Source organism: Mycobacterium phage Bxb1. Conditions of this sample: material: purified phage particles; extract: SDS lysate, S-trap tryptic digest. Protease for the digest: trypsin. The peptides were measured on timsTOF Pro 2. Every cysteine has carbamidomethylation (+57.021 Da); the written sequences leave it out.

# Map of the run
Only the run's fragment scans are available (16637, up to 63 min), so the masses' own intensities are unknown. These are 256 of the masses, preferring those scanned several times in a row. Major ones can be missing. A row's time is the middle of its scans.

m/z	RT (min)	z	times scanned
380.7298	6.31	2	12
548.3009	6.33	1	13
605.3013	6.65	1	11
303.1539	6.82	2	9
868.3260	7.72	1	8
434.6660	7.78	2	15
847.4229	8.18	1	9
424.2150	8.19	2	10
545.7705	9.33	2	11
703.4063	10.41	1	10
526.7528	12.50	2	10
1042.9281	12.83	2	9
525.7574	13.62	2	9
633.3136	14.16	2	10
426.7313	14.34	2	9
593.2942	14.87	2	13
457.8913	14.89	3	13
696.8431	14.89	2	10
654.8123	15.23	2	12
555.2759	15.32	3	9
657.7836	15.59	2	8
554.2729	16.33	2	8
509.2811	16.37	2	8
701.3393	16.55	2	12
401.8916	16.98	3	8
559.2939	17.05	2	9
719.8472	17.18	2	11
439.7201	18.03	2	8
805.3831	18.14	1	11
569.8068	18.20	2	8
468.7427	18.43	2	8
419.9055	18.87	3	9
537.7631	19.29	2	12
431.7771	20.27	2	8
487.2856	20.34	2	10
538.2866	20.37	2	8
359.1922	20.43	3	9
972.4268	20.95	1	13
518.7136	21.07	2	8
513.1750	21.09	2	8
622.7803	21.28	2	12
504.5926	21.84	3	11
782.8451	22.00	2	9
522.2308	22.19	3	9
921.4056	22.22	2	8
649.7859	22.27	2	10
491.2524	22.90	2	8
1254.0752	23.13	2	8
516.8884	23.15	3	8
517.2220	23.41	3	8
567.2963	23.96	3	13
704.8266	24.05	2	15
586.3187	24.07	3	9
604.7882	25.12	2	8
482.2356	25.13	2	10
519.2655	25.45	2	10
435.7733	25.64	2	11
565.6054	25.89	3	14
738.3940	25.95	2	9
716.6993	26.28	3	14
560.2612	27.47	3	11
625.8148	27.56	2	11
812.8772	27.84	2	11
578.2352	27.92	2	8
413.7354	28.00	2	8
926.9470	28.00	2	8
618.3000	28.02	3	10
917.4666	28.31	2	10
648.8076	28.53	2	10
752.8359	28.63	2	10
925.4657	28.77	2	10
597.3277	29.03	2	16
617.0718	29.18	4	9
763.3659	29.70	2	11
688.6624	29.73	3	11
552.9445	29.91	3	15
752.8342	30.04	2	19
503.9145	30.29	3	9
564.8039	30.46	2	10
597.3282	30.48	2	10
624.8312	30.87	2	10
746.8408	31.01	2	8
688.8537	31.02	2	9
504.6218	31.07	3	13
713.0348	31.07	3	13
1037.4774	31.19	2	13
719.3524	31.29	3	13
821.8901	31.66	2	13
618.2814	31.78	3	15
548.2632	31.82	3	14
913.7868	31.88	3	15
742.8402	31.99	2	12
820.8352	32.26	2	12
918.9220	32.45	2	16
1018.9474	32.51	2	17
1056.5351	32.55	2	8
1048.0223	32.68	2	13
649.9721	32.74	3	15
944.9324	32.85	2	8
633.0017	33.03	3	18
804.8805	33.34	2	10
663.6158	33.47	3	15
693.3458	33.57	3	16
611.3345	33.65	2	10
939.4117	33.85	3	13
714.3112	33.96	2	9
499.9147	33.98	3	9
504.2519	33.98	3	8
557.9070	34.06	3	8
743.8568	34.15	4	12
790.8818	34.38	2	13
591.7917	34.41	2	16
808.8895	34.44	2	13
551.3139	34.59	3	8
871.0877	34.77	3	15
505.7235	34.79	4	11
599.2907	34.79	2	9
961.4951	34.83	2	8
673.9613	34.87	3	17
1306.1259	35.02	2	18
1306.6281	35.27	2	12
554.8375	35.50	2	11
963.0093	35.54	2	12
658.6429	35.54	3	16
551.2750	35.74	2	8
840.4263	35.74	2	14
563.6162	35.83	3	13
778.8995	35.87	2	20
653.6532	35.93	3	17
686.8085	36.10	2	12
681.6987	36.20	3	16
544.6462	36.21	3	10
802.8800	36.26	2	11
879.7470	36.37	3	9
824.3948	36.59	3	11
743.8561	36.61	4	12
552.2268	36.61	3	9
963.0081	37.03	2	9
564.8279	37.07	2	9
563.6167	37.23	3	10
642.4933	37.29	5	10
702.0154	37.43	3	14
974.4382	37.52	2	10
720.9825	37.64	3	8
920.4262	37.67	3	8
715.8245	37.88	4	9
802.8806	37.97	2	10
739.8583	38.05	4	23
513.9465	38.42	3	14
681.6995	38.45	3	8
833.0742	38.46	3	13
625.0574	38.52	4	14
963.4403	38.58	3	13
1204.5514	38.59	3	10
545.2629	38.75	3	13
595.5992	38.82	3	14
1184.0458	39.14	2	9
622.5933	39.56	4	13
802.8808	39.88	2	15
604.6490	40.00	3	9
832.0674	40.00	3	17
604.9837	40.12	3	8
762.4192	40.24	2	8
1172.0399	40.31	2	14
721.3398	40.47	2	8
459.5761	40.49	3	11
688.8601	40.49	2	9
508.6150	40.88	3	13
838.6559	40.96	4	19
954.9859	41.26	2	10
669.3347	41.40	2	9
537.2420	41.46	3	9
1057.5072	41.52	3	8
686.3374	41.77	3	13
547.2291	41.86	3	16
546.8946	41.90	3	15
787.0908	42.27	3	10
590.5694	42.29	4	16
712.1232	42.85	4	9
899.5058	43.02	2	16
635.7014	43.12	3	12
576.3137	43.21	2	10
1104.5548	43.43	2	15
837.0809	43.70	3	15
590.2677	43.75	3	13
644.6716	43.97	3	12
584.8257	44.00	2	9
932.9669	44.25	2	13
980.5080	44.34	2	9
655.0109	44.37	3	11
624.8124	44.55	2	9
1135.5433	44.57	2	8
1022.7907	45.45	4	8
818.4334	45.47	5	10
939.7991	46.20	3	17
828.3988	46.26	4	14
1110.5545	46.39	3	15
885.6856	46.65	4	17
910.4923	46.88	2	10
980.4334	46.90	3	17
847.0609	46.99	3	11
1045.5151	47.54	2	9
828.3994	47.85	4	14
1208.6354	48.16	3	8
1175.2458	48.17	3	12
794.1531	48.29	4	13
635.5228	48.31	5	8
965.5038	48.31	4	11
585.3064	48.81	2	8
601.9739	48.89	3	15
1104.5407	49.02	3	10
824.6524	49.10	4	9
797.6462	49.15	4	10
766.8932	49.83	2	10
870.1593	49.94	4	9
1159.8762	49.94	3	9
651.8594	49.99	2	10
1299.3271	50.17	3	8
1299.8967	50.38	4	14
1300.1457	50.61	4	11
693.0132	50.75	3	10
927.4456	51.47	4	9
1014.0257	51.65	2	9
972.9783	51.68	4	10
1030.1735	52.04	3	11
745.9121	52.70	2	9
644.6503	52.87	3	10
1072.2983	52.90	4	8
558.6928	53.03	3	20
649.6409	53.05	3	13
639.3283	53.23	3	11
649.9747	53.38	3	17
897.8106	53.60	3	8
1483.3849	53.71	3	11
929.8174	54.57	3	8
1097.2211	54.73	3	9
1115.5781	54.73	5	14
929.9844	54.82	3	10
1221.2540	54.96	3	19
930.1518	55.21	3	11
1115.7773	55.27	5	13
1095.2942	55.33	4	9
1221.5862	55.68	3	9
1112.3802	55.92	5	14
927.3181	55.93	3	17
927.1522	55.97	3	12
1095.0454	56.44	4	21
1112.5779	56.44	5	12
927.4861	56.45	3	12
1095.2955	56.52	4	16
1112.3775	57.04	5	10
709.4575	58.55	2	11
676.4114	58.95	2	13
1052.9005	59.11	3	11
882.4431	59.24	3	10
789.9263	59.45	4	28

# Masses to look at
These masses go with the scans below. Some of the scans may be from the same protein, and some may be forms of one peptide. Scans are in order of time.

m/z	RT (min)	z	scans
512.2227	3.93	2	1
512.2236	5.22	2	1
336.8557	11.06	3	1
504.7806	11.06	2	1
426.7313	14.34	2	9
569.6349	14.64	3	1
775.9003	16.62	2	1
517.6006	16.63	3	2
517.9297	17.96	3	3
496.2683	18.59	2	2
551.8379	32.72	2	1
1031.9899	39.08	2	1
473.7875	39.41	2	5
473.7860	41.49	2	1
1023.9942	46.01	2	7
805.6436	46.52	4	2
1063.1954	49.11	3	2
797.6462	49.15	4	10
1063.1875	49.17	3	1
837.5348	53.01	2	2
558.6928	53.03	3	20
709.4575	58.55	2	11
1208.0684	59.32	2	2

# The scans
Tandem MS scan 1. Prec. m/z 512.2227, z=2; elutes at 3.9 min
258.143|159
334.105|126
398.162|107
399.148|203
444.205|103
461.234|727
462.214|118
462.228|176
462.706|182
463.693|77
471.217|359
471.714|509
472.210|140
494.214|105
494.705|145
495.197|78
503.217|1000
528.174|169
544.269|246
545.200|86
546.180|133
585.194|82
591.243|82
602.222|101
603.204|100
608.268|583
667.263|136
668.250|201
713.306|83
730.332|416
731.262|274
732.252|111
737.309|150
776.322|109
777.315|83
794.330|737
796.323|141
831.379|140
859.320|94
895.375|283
Fragment matches: 461.23 y4, 608.27 y5 +M[Oxidation], 737.31 y6 +E, 794.33 y7 +G, 895.38 y8 +T, 258.14 y2-NH3, 444.21 y4-NH3, 544.27 y5-CH4SO, 591.24 y5-NH3, 730.33 y7-CH4SO, 776.32 y7-H2O, 831.38 y8-CH4SO, 398.16 b4-H2O, 399.15 b4-NH3, 545.20 b5-H2O, 546.18 b5-NH3, 602.22 b6-H2O, 603.20 b6-NH3, 731.26 b7-H2O, 732.25 b7-NH3, 859.32 b8-H2O, 503.22 p-H2O++, 334.11 int GEM[Oxidation]
Best candidate: QTGEM[Oxidation]GEQK [0.99]
Source protein: Tapemeasure protein (22, Q9B099)

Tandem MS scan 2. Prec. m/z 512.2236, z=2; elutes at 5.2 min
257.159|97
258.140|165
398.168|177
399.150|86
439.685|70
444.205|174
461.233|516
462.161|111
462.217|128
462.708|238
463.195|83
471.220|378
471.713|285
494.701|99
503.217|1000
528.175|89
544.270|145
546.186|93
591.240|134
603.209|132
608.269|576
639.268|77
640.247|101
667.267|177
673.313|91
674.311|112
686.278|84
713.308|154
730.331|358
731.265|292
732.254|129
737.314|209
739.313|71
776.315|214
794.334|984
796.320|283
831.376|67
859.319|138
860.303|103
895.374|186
Same precursor as scan 1. Shared peaks include scan 1's y4, y5, y6, y7 and y8.
Fragment matches: 461.23 y4, 608.27 y5 +M[Oxidation], 737.31 y6 +E, 794.33 y7 +G, 895.37 y8 +T, 257.16 y2-H2O, 258.14 y2-NH3, 444.21 y4-NH3, 544.27 y5-CH4SO, 591.24 y5-NH3, 673.31 y6-CH4SO, 730.33 y7-CH4SO, 776.32 y7-H2O, 831.38 y8-CH4SO, 439.69 y8-NH3++, 398.17 b4-H2O, 399.15 b4-NH3, 546.19 b5-NH3, 603.21 b6-NH3, 731.27 b7-H2O, 732.25 b7-NH3, 859.32 b8-H2O, 860.30 b8-NH3, 503.22 p-H2O++, 462.16 int M[Oxidation]GEQ
Best candidate: QTGEM[Oxidation]GEQK [0.99]
Source protein: Tapemeasure protein (22, Q9B099)

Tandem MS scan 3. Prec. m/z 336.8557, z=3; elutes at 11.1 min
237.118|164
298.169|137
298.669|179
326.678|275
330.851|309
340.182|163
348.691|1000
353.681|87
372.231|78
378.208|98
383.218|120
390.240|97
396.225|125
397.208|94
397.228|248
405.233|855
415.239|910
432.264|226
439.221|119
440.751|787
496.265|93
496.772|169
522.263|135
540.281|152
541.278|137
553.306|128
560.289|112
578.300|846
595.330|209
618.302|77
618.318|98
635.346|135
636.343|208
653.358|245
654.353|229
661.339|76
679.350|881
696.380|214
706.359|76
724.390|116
Fragment matches: 432.26 y3 +TRR, 595.33 y4 +Y, 298.17 y4++, 696.38 y5 +T, 348.69 y5++, 405.23 y6++ +L, 440.75 y7++ +A, 415.24 y3-NH3, 578.30 y4-NH3, 679.35 y5-NH3, 340.18 y5-NH3++, 396.23 b4-H2O, 397.21 b4-NH3, 330.85 p-H2O+++, 522.26 int TYTR
Best candidate: QALTYTRR [0.99]
Source protein: Tapemeasure protein (22, Q9B099)

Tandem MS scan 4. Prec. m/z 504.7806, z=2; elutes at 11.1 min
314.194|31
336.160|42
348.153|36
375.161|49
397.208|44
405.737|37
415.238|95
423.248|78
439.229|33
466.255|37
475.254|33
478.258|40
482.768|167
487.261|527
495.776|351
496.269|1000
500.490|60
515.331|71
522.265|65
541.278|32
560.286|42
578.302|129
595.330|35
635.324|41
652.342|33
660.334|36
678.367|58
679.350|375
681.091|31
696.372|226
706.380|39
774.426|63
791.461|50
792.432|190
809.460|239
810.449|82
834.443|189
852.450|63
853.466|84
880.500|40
Fragment matches: 595.33 y4, 696.37 y5 +T, 809.46 y6 +L, 880.50 y7 +A, 834.44 b7, 314.19 y2-NH3, 415.24 y3-NH3, 578.30 y4-NH3, 678.37 y5-H2O, 679.35 y5-NH3, 792.43 y6-NH3, 397.21 b4-NH3, 660.33 b6-H2O, 495.78 p-H2O++, 496.27 p-NH3++, 522.27 int TYTR
Best candidate: QALTYTRR [0.99]
Source protein: Tapemeasure protein (22, Q9B099)

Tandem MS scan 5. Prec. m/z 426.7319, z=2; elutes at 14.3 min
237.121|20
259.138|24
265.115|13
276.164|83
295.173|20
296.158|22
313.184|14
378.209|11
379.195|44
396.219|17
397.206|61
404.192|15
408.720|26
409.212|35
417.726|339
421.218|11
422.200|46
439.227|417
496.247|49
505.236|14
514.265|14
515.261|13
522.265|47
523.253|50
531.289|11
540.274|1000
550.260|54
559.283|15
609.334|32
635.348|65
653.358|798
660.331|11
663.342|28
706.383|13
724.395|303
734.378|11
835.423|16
Relative to scan 3, this peptide measures about 156.10 Da lighter. Shifted by that mass: scan 3's y3 to 276.16 (y2 here), y4 to 439.23 (y3 here), y5 to 540.27 (y4 here).
Fragment matches: 276.16 y2 +TR, 439.23 y3 +Y, 540.27 y4 +T, 653.36 y5 +L, 724.40 y6 +A, 313.18 b3 +QAL, 259.14 y2-NH3, 421.22 y3-H2O, 422.20 y3-NH3, 522.27 y4-H2O, 523.25 y4-NH3, 635.35 y5-H2O, 706.38 y6-H2O, 295.17 b3-H2O, 296.16 b3-NH3, 396.22 b4-H2O, 397.21 b4-NH3, 559.28 b5-H2O, 660.33 b6-H2O, 417.73 p-H2O++, 237.12 int TY-CO, 265.12 int TY
Best candidate: QALTYTR [0.99]
Source protein: Tapemeasure protein (22, Q9B099)

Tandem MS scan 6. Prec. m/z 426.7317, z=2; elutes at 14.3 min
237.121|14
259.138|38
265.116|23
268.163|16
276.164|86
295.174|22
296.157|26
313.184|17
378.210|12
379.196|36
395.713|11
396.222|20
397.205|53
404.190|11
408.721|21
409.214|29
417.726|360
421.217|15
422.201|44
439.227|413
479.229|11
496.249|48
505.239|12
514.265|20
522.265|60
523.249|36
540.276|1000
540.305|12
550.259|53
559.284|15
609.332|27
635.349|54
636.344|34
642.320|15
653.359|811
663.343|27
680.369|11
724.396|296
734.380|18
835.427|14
Same precursor as scan 5 and at about the same time. Recurring here: scan 5's b3, y2, y3, y4, y5 and y6.
Fragment matches: 276.16 y2 +TR, 439.23 y3 +Y, 540.28 y4 +T, 653.36 y5 +L, 724.40 y6 +A, 313.18 b3 +QAL, 259.14 y2-NH3, 421.22 y3-H2O, 422.20 y3-NH3, 522.27 y4-H2O, 523.25 y4-NH3, 635.35 y5-H2O, 295.17 b3-H2O, 296.16 b3-NH3, 396.22 b4-H2O, 397.21 b4-NH3, 559.28 b5-H2O, 417.73 p-H2O++, 237.12 int TY-CO, 265.12 int TY
Best candidate: QALTYTR [0.99]
Source protein: Tapemeasure protein (22, Q9B099)

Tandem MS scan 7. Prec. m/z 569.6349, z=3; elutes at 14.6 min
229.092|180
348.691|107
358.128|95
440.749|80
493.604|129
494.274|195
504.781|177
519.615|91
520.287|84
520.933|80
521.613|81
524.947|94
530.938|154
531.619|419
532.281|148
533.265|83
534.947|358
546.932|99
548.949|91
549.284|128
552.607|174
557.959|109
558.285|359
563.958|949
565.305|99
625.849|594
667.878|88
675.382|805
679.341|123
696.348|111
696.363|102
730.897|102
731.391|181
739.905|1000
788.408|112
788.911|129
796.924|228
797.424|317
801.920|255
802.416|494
Fragment matches: 348.69 y5++, 440.75 y7++ +AL, 504.78 y8++ +Q, 625.85 y10++ +NK, 675.38 y11++ +V, 739.91 y12++ +E, 493.60 y12+++, 796.92 y13++ +N, 531.62 y13+++, 229.09 b2 +NN, 730.90 y12-H2O++, 731.39 y12-NH3++, 788.41 y13-NH3++, 563.96 p-NH3+++, 788.91 y13-NH3++ isotope, 797.42 y13++ isotope
Best candidate: NNEVNKQALTYTRR [0.99]
Source protein: Tapemeasure protein (22, Q9B099)

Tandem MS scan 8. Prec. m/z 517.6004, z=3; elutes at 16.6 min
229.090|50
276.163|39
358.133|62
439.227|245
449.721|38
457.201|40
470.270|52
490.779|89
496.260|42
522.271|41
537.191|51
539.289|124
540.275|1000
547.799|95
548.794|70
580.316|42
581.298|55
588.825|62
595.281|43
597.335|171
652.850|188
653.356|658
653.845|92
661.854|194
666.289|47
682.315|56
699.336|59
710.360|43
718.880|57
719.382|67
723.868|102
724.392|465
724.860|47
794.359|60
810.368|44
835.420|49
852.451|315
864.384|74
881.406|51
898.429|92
Compared with scan 7, this peptide measures about 156.10 Da lighter. The peaks in common include that scan's b2. Shifted by that mass, divided by the ion's charge: that scan's y10++ to 547.80 (y9++ here), y11++ to 597.34 (y10++ here), y12++ to 661.85 (y11++ here), y13++ to 718.88 (y12++ here).
Fragment matches: 276.16 y2 +TR, 439.23 y3 +Y, 540.28 y4 +T, 653.36 y5 +L, 724.39 y6 +A, 852.45 y7 +Q, 490.78 y8++ +K, 547.80 y9++ +N, 597.34 y10++ +V, 661.85 y11++ +E, 718.88 y12++ +N, 229.09 b2 +NN, 358.13 b3 +E, 457.20 b4 +V, 699.34 b6 +NK, 898.43 b8 +QA, 449.72 b8++, 522.27 y4-H2O, 835.42 y7-NH3, 539.29 y9-NH3++, 588.83 y10-NH3++, 652.85 y11-H2O++, 710.36 y12-NH3++, 682.32 b6-NH3, 810.37 b7-NH3, 881.41 b8-NH3, 470.27 int VNKQ, 719.38 y12++ isotope
Best candidate: NNEVNKQALTYTR [0.99]
Source protein: Tapemeasure protein (22, Q9B099)

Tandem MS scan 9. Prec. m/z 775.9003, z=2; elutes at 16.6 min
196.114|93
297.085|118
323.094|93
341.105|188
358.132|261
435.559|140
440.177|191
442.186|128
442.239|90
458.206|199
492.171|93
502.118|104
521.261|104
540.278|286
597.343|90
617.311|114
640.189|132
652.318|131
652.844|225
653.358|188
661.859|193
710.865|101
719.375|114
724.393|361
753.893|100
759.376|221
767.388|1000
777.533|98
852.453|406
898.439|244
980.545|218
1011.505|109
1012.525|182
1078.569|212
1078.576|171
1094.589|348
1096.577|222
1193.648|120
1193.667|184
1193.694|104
Same neutral mass as scan 8, at another charge and at about the same time. Shared peaks include scan 8's b3, b8, y4, y5, y6, y7, y10++ and y11++.
Fragment matches: 540.28 y4, 653.36 y5 +L, 724.39 y6 +A, 852.45 y7 +Q, 980.55 y8 +K, 1094.59 y9 +N, 1193.67 y10 +V, 597.34 y10++, 661.86 y11++ +E, 358.13 b3 +NNE, 898.44 b8, 1011.51 b9 +L, 652.84 y11-H2O++, 341.11 b3-NH3, 440.18 b4-NH3, 767.39 p-NH3++, 442.24 int NKQA
Best candidate: NNEVNKQALTYTR [0.99]
Source protein: Tapemeasure protein (22, Q9B099)

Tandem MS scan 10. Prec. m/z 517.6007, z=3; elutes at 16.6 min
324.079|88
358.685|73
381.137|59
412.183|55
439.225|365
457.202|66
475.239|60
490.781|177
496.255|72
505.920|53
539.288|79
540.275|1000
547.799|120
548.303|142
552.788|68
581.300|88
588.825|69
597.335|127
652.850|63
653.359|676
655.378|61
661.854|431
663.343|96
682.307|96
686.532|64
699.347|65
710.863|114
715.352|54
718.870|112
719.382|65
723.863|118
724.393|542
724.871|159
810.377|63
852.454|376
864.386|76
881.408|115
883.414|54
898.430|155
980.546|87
The same precursor as scan 8 and at about the same time. The peaks in common include that scan's y5, y6, y7, y8++, y9++, y10++, y11++ and y12++.
Fragment matches: 439.23 y3 +YTR, 540.28 y4 +T, 653.36 y5 +L, 724.39 y6 +A, 852.45 y7 +Q, 980.55 y8 +K, 490.78 y8++, 547.80 y9++ +N, 597.34 y10++ +V, 661.85 y11++ +E, 718.87 y12++ +N, 457.20 b4, 699.35 b6 +NK, 898.43 b8 +QA, 539.29 y9-NH3++, 588.83 y10-NH3++, 652.85 y11-H2O++, 682.31 b6-NH3, 810.38 b7-NH3, 881.41 b8-NH3, 548.30 y9++ isotope
Best candidate: NNEVNKQALTYTR [0.99]
Source protein: Tapemeasure protein (22, Q9B099)

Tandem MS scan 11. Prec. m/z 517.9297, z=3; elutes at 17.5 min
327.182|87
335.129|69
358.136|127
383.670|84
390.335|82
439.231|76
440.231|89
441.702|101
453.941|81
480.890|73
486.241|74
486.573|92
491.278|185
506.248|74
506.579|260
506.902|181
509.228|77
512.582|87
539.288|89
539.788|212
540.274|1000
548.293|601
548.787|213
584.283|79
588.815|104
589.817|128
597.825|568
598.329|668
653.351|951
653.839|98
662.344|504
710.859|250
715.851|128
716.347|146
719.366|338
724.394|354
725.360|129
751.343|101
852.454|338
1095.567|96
Against scan 9, the neutral mass is about 0.98 Da heavier. Shared peaks include that scan's b3, y4, y5, y6 and y7. Moved by the same mass, divided by the ion's charge: scan 9's y9 to 1095.57, y10++ to 597.83, y11++ to 662.34.
Fragment matches: 439.23 y3 +YTR, 540.27 y4 +T, 653.35 y5 +L, 327.18 y5++, 724.39 y6 +A, 852.45 y7 +Q, 1095.57 y9 +N[Deamidated]K, 548.29 y9++, 597.83 y10++ +V, 662.34 y11++ +E, 719.37 y12++ +N, 358.14 b3 +NNE, 539.29 y9-H2O++, 588.82 y10-H2O++, 710.86 y12-NH3++, 441.70 b8-NH3++, 598.33 y10++ isotope
Best candidate: NNEVN[Deamidated]KQALTYTR [0.98]
Source protein: Tapemeasure protein (22, Q9B099)

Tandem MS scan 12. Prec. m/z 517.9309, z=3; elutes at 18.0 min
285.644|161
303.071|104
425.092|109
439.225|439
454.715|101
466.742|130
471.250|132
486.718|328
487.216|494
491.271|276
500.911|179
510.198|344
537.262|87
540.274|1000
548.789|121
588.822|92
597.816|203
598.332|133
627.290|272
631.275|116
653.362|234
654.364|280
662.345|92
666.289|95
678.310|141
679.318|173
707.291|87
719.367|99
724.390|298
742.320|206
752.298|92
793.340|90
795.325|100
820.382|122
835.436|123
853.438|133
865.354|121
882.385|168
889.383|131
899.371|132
The same precursor as scan 11 and at about the same time. A modification may sit on another residue here, which would move the fragments between the two sites. Recurring here: that scan's y3, y4, y5, y6, y10++, y11++ and y12++.
Fragment matches: 439.23 y3 +YTR, 540.27 y4 +T, 653.36 y5 +L, 724.39 y6 +A, 853.44 y7 +Q[Deamidated], 491.27 y8++ +K, 597.82 y10++ +VN, 662.35 y11++ +E, 719.37 y12++ +N, 835.44 y7-H2O, 588.82 y10-H2O++, 882.39 b8-NH3, 471.25 int EVNK
Best candidate: NNEVNKQ[Deamidated]ALTYTR [0.95]
Source protein: Tapemeasure protein (22, Q9B099)

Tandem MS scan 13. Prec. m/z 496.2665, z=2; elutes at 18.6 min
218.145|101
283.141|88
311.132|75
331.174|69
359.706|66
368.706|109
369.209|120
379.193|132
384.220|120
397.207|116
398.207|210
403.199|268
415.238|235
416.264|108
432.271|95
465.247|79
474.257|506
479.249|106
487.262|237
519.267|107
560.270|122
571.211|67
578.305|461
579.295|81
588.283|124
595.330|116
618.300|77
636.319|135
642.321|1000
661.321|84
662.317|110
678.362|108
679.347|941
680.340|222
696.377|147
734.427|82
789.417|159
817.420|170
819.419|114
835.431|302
Against scan 3, this peptide measures about 17.03 Da lighter. The peaks in common include scan 3's y3, y4 and y5.
Fragment matches: 432.27 y3 +TRR, 595.33 y4 +Y, 696.38 y5 +T, 397.21 b4, 560.27 b5 +Y, 661.32 b6 +T, 817.42 b7 +R, 415.24 y3-NH3, 578.31 y4-NH3, 678.36 y5-H2O, 679.35 y5-NH3, 379.19 b4-H2O, 487.26 p-H2O++, 479.25 int LTYT
Best candidate: [Gln->pyro-Glu]-QALTYTRR [0.99]
Source protein: Tapemeasure protein (22, Q9B099)

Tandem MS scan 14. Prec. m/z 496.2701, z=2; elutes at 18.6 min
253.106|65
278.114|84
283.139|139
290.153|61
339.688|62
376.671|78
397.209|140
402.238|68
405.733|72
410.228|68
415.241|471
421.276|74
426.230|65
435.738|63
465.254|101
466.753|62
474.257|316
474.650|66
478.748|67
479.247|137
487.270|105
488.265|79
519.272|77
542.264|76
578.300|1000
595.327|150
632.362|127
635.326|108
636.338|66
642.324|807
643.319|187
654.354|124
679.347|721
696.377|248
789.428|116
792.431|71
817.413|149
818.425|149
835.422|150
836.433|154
The same precursor as scan 13 and at about the same time. Recurring here: scan 13's b4, b7, y4 and y5.
Fragment matches: 595.33 y4, 696.38 y5 +T, 397.21 b4, 817.41 b7 +YTR, 415.24 y3-NH3, 578.30 y4-NH3, 679.35 y5-NH3, 339.69 y5-H2O++, 792.43 y6-NH3, 542.26 b5-H2O, 643.32 b6-H2O, 789.43 a7, 487.27 p-H2O++, 479.25 int LTYT
Best candidate: [Gln->pyro-Glu]-QALTYTRR [0.90]
Source protein: Tapemeasure protein (22, Q9B099)

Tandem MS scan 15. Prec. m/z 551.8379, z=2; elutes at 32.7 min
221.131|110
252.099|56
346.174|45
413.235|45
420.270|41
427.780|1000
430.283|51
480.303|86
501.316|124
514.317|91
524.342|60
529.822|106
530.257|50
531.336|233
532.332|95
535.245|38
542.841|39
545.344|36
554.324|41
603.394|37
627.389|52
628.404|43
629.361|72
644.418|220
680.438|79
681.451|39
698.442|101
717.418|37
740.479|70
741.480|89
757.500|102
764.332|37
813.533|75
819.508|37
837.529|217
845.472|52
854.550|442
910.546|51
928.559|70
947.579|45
Fragment matches: 430.28 y3 +VRR, 531.34 y4 +T, 644.42 y5 +I, 757.50 y6 +L, 854.55 y7 +P, 427.78 y7++, 501.32 y8++ +F, 346.17 b3 +TFP, 928.56 b8, 627.39 y5-NH3, 740.48 y6-NH3, 837.53 y7-NH3, 554.32 b5-H2O, 910.55 b8-H2O, 221.13 a2, 524.34 int PLITV, 680.44 int PLITVR
Best candidate: TFPLITVRR [0.99]
Source protein: Tail terminator (18, Q9B0A3)

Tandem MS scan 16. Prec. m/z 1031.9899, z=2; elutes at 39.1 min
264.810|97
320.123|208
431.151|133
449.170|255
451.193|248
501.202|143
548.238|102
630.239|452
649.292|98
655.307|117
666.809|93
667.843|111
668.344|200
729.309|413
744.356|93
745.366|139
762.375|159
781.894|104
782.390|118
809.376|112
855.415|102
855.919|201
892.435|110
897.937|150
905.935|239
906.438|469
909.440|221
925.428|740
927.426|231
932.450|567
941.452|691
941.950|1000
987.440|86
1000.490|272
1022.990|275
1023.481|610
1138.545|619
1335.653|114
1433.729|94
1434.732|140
Fragment matches: 501.20 y4, 630.24 y5 +E, 729.31 y6 +V, 925.43 y8 +PV, 451.19 b4, 548.24 b5 +P, 649.29 b6 +T, 762.38 b7 +L, 909.44 b8 +F, 1138.55 b10 +TQ, 667.84 b12++ +PV, 1433.73 b13 +V, 781.89 b14++ +E, 855.42 b15++ +M[Oxidation], 905.94 b16++ +T, 941.45 b17++ +A, 744.36 b7-H2O, 932.45 b17-H2O++, 1022.99 p-H2O++, 1023.48 p-NH3++, 320.12 int M[Oxidation]TA, 449.17 int EM[Oxidation]TA, 782.39 b14++ isotope, 855.92 b15++ isotope, 906.44 b16++ isotope, 941.95 b17++ isotope, 1434.73 b13 isotope
Best candidate: SPEHPTLFTQPVVEM[Oxidation]TAY [0.99]
Source protein: Tail terminator (18, Q9B0A3)

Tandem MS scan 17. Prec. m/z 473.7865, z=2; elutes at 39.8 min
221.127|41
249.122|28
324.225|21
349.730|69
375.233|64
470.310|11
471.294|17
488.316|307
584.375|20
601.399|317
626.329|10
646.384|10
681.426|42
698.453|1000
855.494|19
Against scan 15, the neutral mass is about 156.10 Da lighter. Shifted by that mass, divided by the ion's charge: scan 15's y4 to 375.23 (y3 here), y5 to 488.32 (y4 here), y6 to 601.40 (y5 here), y7 to 698.45 (y6 here), y7++ to 349.73 (y6++ here).
Fragment matches: 375.23 y3 +TVR, 488.32 y4 +I, 601.40 y5 +L, 698.45 y6 +P, 349.73 y6++, 249.12 b2 +TF, 470.31 y4-H2O, 471.29 y4-NH3, 584.38 y5-NH3, 681.43 y6-NH3, 221.13 a2, 324.23 int PLI
Best candidate: TFPLITVR [0.99]
Source protein: Tail terminator (18, Q9B0A3)

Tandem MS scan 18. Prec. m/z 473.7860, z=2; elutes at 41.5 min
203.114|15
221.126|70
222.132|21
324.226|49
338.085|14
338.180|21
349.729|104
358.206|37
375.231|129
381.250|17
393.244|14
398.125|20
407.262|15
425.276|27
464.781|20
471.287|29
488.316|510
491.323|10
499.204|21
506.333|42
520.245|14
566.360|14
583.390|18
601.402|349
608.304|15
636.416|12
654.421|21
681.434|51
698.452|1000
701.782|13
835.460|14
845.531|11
Same precursor as scan 17, but 2 min later. Recurring here: scan 17's y3, y4, y5, y6 and y6++.
Fragment matches: 375.23 y3 +TVR, 488.32 y4 +I, 601.40 y5 +L, 698.45 y6 +P, 349.73 y6++, 845.53 y7 +F, 358.21 y3-NH3, 471.29 y4-NH3, 583.39 y5-H2O, 681.43 y6-NH3, 221.13 a2, 464.78 p-H2O++, 324.23 int PLI, 425.28 int PLIT
Best candidate: TFPLITVR [0.99]
Source protein: Tail terminator (18, Q9B0A3)

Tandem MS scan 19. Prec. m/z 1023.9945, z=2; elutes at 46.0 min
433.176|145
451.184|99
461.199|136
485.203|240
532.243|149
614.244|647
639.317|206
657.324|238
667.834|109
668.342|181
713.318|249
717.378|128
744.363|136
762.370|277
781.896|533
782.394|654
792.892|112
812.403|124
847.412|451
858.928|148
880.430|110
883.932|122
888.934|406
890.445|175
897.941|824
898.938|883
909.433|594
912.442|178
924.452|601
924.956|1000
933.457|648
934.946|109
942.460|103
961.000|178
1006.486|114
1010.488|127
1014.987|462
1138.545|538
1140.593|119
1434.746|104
Relative to scan 16, the neutral mass is about 15.99 Da lighter. Recurring here: scan 16's b4, b7, b8, b10, b12++ and b14++. Shifted by that mass, divided by the ion's charge: scan 16's b15++ to 847.41, b16++ to 897.94, b17++ to 933.46, y4 to 485.20, y5 to 614.24.
Fragment matches: 485.20 y4, 614.24 y5 +E, 713.32 y6 +V, 451.18 b4, 762.37 b7 +PTL, 909.43 b8 +F, 1010.49 b9 +T, 1138.55 b10 +Q, 667.83 b12++ +PV, 717.38 b13++ +V, 781.90 b14++ +E, 847.41 b15++ +M, 897.94 b16++ +T, 933.46 b17++ +A, 858.93 y15-NH3++, 433.18 b4-H2O, 744.36 b7-H2O, 888.93 b16-H2O++, 924.45 b17-H2O++, 924.96 b17-NH3++, 1014.99 p-H2O++, 657.32 int PVVEMT, 782.39 b14++ isotope
Best candidate: SPEHPTLFTQPVVEMTAY [0.99]
Source protein: Tail terminator (18, Q9B0A3)

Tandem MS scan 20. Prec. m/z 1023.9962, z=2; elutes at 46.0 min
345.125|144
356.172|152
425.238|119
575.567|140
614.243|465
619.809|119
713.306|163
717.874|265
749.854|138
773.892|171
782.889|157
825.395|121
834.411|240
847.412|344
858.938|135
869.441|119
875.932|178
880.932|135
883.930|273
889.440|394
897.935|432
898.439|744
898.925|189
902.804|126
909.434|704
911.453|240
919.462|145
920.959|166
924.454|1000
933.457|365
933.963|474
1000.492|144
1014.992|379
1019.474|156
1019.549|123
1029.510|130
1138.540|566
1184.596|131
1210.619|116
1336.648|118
Same precursor as scan 19 and at about the same time. Recurring here: that scan's b8, b10, b15++, b16++, b17++, y5 and y6.
Fragment matches: 614.24 y5, 713.31 y6 +V, 909.43 b8, 1138.54 b10 +TQ, 847.41 b15++, 897.94 b16++ +T, 933.46 b17++ +A, 1019.47 y9-H2O, 889.44 b16-NH3++, 924.45 b17-H2O++, 1014.99 p-H2O++, 425.24 int PVVE, 898.44 b16++ isotope, 933.96 b17++ isotope
Best candidate: SPEHPTLFTQPVVEMTAY [0.50] or something unlisted [0.50]
Source protein: Tail terminator (18, Q9B0A3), if the peptide is right

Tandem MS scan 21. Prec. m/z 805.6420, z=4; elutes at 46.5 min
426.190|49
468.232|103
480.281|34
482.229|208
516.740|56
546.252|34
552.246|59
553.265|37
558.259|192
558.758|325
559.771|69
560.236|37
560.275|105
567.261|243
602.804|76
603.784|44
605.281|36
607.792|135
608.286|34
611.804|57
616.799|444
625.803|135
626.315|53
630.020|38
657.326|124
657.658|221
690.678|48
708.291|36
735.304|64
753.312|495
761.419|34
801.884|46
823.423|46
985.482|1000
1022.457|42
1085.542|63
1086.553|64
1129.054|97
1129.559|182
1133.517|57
Fragment matches: 605.28 y5, 558.26 y15+++, 985.48 y18++ +PSL, 657.33 y18+++, 1085.54 y20++ +TV, 1129.05 y21++ +S, 552.25 b5, 753.31 b7 +SN, 482.23 b9++ +PI, 625.80 b12++ +STV, 735.30 b7-H2O, 516.74 b10-H2O++, 1133.52 b11-H2O, 567.26 b11-H2O++, 616.80 b12-H2O++, 657.66 y18+++ isotope, 1129.56 y21++ isotope
Best candidate: GHEDLSNPISTVPSLAGVHVGTW[Dioxidation]VEDIDSR [0.30] or something unlisted [0.70]
Source protein: Tail terminator (18, Q9B0A3), if the peptide is right

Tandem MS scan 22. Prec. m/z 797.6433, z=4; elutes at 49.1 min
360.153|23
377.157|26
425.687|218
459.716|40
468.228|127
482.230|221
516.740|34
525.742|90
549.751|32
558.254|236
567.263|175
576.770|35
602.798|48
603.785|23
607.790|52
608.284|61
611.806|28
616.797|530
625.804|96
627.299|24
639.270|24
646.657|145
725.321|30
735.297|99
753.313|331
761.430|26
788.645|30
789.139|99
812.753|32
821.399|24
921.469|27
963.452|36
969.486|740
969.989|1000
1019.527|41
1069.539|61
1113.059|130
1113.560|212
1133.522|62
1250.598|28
Fragment matches: 969.49 y18++, 646.66 y18+++, 1069.54 y20++ +TV, 1113.06 y21++ +S, 639.27 b6, 753.31 b7 +N, 377.16 b7++, 425.69 b8++ +P, 963.45 b9 +I, 482.23 b9++, 525.74 b10++ +S, 1250.60 b12 +TV, 625.80 b12++, 360.15 y3-NH3, 735.30 b7-H2O, 516.74 b10-H2O++, 1133.52 b11-H2O, 567.26 b11-H2O++, 616.80 b12-H2O++, 725.32 a7, 969.99 y18++ isotope, 1113.56 y21++ isotope
Best candidate: GHEDLSNPISTVPSLAGVHVGTWVEDIDSR [0.60] or something unlisted [0.40]
Source protein: Tail terminator (18, Q9B0A3), if the peptide is right

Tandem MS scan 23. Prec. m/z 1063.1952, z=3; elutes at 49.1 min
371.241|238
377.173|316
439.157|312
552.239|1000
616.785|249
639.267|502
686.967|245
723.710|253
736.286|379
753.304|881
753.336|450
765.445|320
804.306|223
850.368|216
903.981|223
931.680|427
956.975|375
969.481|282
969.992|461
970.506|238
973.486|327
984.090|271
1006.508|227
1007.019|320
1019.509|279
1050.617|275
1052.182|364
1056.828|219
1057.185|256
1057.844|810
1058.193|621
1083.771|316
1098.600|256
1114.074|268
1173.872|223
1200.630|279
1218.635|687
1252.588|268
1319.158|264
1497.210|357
Fragment matches: 377.17 y3 +DSR, 969.48 y18++, 1497.21 y28++, 439.16 b4, 552.24 b5 +L, 639.27 b6 +S, 753.30 b7 +N, 850.37 b8 +P, 736.29 b7-NH3, 616.79 b12-H2O++, 1218.64 b24-H2O++, 1057.19 p-H2O+++, 969.99 y18++ isotope
Best candidate: GHEDLSNPISTVPSLAGVHVGTWVEDIDSR [0.60] or something unlisted [0.40]
Source protein: Tail terminator (18, Q9B0A3), if the peptide is right

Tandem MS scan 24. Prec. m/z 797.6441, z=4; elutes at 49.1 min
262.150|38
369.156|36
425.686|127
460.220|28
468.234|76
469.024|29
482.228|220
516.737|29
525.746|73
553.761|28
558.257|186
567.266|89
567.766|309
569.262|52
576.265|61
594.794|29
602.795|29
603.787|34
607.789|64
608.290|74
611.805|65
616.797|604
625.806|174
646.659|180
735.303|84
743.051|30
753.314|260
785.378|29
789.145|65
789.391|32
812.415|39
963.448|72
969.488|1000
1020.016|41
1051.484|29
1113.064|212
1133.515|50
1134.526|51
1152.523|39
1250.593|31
Fragment matches: 262.15 y2 +SR, 785.38 y14++, 969.49 y18++, 646.66 y18+++, 1113.06 y21++ +STV, 812.42 y23+++ +PI, 753.31 b7, 425.69 b8++ +P, 963.45 b9 +I, 482.23 b9++, 525.75 b10++ +S, 576.27 b11++ +T, 1250.59 b12 +V, 625.81 b12++, 735.30 b7-H2O, 516.74 b10-H2O++, 1133.52 b11-H2O, 567.27 b11-H2O++, 616.80 b12-H2O++, 1134.53 b11-H2O isotope
Best candidate: GHEDLSNPISTVPSLAGVHVGTWVEDIDSR [0.90]
Source protein: Tail terminator (18, Q9B0A3)

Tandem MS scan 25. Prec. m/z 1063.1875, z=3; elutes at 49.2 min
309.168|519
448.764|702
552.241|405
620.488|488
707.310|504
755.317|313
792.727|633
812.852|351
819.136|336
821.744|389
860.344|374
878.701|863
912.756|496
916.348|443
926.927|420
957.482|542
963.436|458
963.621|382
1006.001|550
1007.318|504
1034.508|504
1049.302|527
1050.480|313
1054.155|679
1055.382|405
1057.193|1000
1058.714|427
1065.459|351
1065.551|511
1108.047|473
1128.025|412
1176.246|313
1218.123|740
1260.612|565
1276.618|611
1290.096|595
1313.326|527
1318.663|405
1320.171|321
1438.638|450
Fragment matches: 1276.62 y11, 1218.12 y23++, 1318.66 y25++ +SN, 552.24 b5, 963.44 b9, 1050.48 b10 +S, 1006.00 b20++, 1034.51 b21++ +G, 1057.19 p-H2O+++
Best candidate: GHEDLSNPISTVPSLAGVHVGTWVEDIDSR [0.60] or something unlisted [0.40]
Source protein: Tail terminator (18, Q9B0A3), if the peptide is right

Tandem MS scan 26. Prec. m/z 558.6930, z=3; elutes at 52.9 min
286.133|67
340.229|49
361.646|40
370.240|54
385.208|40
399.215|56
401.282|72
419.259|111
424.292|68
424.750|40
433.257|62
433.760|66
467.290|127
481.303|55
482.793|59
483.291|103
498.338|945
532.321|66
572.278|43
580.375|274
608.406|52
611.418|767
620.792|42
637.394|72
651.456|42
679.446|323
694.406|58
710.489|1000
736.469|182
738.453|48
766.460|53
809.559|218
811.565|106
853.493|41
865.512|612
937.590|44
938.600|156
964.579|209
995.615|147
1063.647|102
Fragment matches: 401.28 y3 +ILR, 498.34 y4 +P, 611.42 y5 +L, 710.49 y6 +V, 809.56 y7 +V, 938.60 y8 +E, 995.62 y9 +G, 370.24 b4, 467.29 b5 +P, 580.38 b6 +I, 679.45 b7 +V, 340.23 b7++, 736.47 b8 +G, 865.51 b9 +E, 433.26 b9++, 964.58 b10 +V, 482.79 b10++, 1063.65 b11 +V, 532.32 b11++, 637.39 b13++ +LP, 481.30 y4-NH3, 424.75 b9-NH3++, 651.46 a7, 385.21 int VGEV, 433.76 b9++ isotope
Best candidate: AGKLPIVGEVVLPILR [0.99]
Source protein: Tail terminator (18, Q9B0A3)

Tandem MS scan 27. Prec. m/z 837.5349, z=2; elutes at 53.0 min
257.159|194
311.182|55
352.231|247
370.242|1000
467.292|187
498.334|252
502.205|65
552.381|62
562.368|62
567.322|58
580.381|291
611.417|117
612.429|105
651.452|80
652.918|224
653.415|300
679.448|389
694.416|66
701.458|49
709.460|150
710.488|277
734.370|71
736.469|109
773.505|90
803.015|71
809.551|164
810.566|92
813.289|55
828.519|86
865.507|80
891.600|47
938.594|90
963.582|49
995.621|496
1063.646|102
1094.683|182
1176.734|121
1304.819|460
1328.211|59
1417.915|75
Same neutral mass as scan 26, at another charge and at about the same time. Shared peaks include scan 26's b9, b11, y4, y5, y6, y7, y8 and y9.
Fragment matches: 498.33 y4, 611.42 y5 +L, 710.49 y6 +V, 809.55 y7 +V, 938.59 y8 +E, 995.62 y9 +G, 1094.68 y10 +V, 1304.82 y12 +PI, 652.92 y12++, 1417.92 y13 +L, 709.46 y13++, 773.51 y14++ +K, 257.16 b3 +AGK, 370.24 b4 +L, 467.29 b5 +P, 580.38 b6 +I, 679.45 b7 +V, 736.47 b8 +G, 865.51 b9 +E, 1063.65 b11 +VV, 1176.73 b12 +L, 352.23 b4-H2O, 562.37 b6-H2O, 552.38 a6, 651.45 a7, 828.52 p-H2O++, 653.42 y12++ isotope
Best candidate: AGKLPIVGEVVLPILR [0.99]
Source protein: Tail terminator (18, Q9B0A3)

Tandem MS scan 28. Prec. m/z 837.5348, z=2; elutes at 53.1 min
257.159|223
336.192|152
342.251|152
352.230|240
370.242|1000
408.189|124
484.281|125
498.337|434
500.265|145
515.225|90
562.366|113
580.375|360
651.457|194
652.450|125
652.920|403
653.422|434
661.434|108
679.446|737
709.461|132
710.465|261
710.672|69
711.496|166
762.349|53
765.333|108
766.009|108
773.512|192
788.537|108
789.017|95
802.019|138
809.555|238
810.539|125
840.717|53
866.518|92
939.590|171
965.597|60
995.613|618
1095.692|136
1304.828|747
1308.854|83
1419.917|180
Same precursor as scan 27 and at about the same time. The peaks in common include scan 27's b7, y4, y7, y9, y12, y12++, y13++ and y14++.
Fragment matches: 498.34 y4, 809.56 y7 +VVL, 995.61 y9 +GE, 1304.83 y12 +PIV, 652.92 y12++, 709.46 y13++ +L, 773.51 y14++ +K, 802.02 y15++ +G, 257.16 b3 +AGK, 370.24 b4 +L, 580.38 b6 +PI, 679.45 b7 +V, 352.23 b4-H2O, 562.37 b6-H2O, 661.43 b7-H2O, 653.42 y12++ isotope
Best candidate: AGKLPIVGEVVLPILR [0.99]
Source protein: Tail terminator (18, Q9B0A3)

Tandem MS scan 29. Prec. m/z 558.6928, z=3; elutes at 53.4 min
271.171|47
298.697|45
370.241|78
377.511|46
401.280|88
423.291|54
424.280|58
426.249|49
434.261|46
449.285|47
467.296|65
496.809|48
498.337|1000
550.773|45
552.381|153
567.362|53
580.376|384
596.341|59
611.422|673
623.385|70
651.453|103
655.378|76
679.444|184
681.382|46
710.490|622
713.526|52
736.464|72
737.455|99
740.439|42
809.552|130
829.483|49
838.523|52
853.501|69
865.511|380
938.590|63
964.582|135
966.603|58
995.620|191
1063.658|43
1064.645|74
Same precursor as scan 26 and at about the same time. Shared peaks include scan 26's b11, y3, y4, y5, y6, y7, y8 and y9.
Fragment matches: 401.28 y3 +ILR, 498.34 y4 +P, 611.42 y5 +L, 710.49 y6 +V, 809.55 y7 +V, 938.59 y8 +E, 995.62 y9 +G, 370.24 b4, 467.30 b5 +P, 580.38 b6 +I, 679.44 b7 +V, 736.46 b8 +G, 865.51 b9 +E, 964.58 b10 +V, 1063.66 b11 +V, 271.17 y2-NH3, 449.29 b5-H2O, 552.38 a6, 651.45 a7, 423.29 int LPIV
Best candidate: AGKLPIVGEVVLPILR [0.99]
Source protein: Tail terminator (18, Q9B0A3)

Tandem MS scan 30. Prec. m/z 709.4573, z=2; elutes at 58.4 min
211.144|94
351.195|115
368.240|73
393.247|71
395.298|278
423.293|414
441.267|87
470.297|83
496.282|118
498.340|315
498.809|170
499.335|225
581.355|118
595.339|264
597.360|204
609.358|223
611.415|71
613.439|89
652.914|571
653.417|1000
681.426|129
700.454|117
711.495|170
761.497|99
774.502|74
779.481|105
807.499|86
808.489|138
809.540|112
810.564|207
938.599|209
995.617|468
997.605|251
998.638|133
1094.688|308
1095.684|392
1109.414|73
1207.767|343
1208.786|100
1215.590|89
Compared with scan 28, the neutral mass is about 256.15 Da lighter. Shared peaks include scan 28's y4, y9 and y12++. Shifted by that mass: that scan's b7 to 423.29 (b4 here).
Fragment matches: 498.34 y4, 611.42 y5 +L, 938.60 y8 +EVV, 995.62 y9 +G, 1094.69 y10 +V, 1207.77 y11 +I, 652.91 y12++ +P, 211.14 b2 +LP, 423.29 b4 +IV, 609.36 b6 +GE, 807.50 b8 +VV, 395.30 a4, 700.45 p-H2O++, 441.27 int EVVL, 595.34 int PIVGEV, 1095.68 y10 isotope
Best candidate: LPIVGEVVLPILR [0.99]
Source protein: Tail terminator (18, Q9B0A3)

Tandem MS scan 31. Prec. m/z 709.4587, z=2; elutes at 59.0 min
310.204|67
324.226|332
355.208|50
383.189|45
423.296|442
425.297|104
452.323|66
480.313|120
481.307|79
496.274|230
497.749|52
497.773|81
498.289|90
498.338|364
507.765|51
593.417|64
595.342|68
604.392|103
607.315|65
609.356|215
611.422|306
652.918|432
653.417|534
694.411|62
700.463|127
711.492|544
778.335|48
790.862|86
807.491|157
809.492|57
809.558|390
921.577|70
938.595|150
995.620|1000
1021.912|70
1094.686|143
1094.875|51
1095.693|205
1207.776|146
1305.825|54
Same precursor as scan 30. Shared peaks include scan 30's b8, y4, y5, y8, y9, y10, y11 and y12++.
Fragment matches: 498.34 y4, 611.42 y5 +L, 809.56 y7 +VV, 938.60 y8 +E, 995.62 y9 +G, 1094.69 y10 +V, 1207.78 y11 +I, 604.39 y11++, 652.92 y12++ +P, 324.23 b3 +LPI, 423.30 b4 +V, 480.31 b5 +G, 609.36 b6 +E, 807.49 b8 +VV, 481.31 y4-NH3, 921.58 y8-NH3, 452.32 a5, 700.46 p-H2O++, 496.27 int PIVGE, 595.34 int PIVGEV, 653.42 y12++ isotope
Best candidate: LPIVGEVVLPILR [0.99]
Source protein: Tail terminator (18, Q9B0A3)

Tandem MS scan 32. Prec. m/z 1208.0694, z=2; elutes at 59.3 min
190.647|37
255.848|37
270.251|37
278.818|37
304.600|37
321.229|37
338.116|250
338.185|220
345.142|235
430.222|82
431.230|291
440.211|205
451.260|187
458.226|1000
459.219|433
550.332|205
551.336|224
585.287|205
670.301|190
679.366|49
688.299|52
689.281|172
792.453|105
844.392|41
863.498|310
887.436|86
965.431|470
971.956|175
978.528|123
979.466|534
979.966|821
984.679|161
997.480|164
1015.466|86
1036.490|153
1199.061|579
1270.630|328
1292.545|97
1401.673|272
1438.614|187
Fragment matches: 338.19 y2 +YR, 451.26 y3 +L, 550.33 y4 +V, 679.37 y5 +E, 792.45 y6 +L, 863.50 y7 +A, 978.53 y8 +D, 1270.63 y10 +YE, 1401.67 y11 +M, 979.47 y16++, 345.14 b4, 458.23 b5 +L, 440.21 b5-H2O, 1199.06 p-H2O++, 688.30 int PTTEQM, 979.97 y16++ isotope
Best candidate: SAADLPTTEQMYEDALEVLYR [0.99]
Source protein: Tail terminator (18, Q9B0A3)

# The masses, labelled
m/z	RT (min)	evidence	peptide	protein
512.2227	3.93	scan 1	QTGEM[Oxidation]GEQK	Tapemeasure protein (Q9B099)
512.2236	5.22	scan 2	QTGEM[Oxidation]GEQK	Tapemeasure protein (Q9B099)
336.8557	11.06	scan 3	QALTYTRR	Tapemeasure protein (Q9B099)
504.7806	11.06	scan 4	QALTYTRR	Tapemeasure protein (Q9B099)
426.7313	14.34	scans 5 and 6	QALTYTR	Tapemeasure protein (Q9B099)
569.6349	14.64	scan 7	NNEVNKQALTYTRR	Tapemeasure protein (Q9B099)
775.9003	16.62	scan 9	NNEVNKQALTYTR	Tapemeasure protein (Q9B099)
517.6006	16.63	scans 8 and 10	NNEVNKQALTYTR	Tapemeasure protein (Q9B099)
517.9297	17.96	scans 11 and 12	NNEVN[Deamidated]KQALTYTR	Tapemeasure protein (Q9B099)
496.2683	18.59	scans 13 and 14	[Gln->pyro-Glu]-QALTYTRR	Tapemeasure protein (Q9B099)
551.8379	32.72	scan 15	TFPLITVRR	Tail terminator (Q9B0A3)
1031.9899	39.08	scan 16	SPEHPTLFTQPVVEM[Oxidation]TAY	Tail terminator (Q9B0A3)
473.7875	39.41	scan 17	TFPLITVR	Tail terminator (Q9B0A3)
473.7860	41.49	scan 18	TFPLITVR	Tail terminator (Q9B0A3)
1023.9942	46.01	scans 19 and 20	SPEHPTLFTQPVVEMTAY	Tail terminator (Q9B0A3)
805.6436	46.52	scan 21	GHEDLSNPISTVPSLAGVHVGTW[Dioxidation]VEDIDSR (only a guess)	Tail terminator (Q9B0A3), if the peptide is right
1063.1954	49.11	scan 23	GHEDLSNPISTVPSLAGVHVGTWVEDIDSR (uncertain)	Tail terminator (Q9B0A3), if the peptide is right
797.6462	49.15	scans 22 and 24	GHEDLSNPISTVPSLAGVHVGTWVEDIDSR	Tail terminator (Q9B0A3)
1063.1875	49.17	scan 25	GHEDLSNPISTVPSLAGVHVGTWVEDIDSR (uncertain)	Tail terminator (Q9B0A3), if the peptide is right
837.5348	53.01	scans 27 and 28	AGKLPIVGEVVLPILR	Tail terminator (Q9B0A3)
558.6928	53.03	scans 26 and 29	AGKLPIVGEVVLPILR	Tail terminator (Q9B0A3)
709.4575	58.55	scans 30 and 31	LPIVGEVVLPILR	Tail terminator (Q9B0A3)
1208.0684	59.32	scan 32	SAADLPTTEQMYEDALEVLYR	Tail terminator (Q9B0A3)

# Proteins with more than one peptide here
- Scans 1, 2, 3, 4, 5, 6, 7, 8, 9, 10, 11, 12, 13 and 14: 5 peptides of Tapemeasure protein (22, Q9B099). These scans cover residues 725-733 and 810-823 of its 823 residues.
- Scans 15, 16, 17, 18, 19, 24, 26, 27, 28, 29, 30, 31 and 32: 7 peptides of Tail terminator (18, Q9B0A3). These scans cover residues 2-56 and 62-100 of its 148 residues. Scans 20, 21, 22, 23 and 25 may belong here too.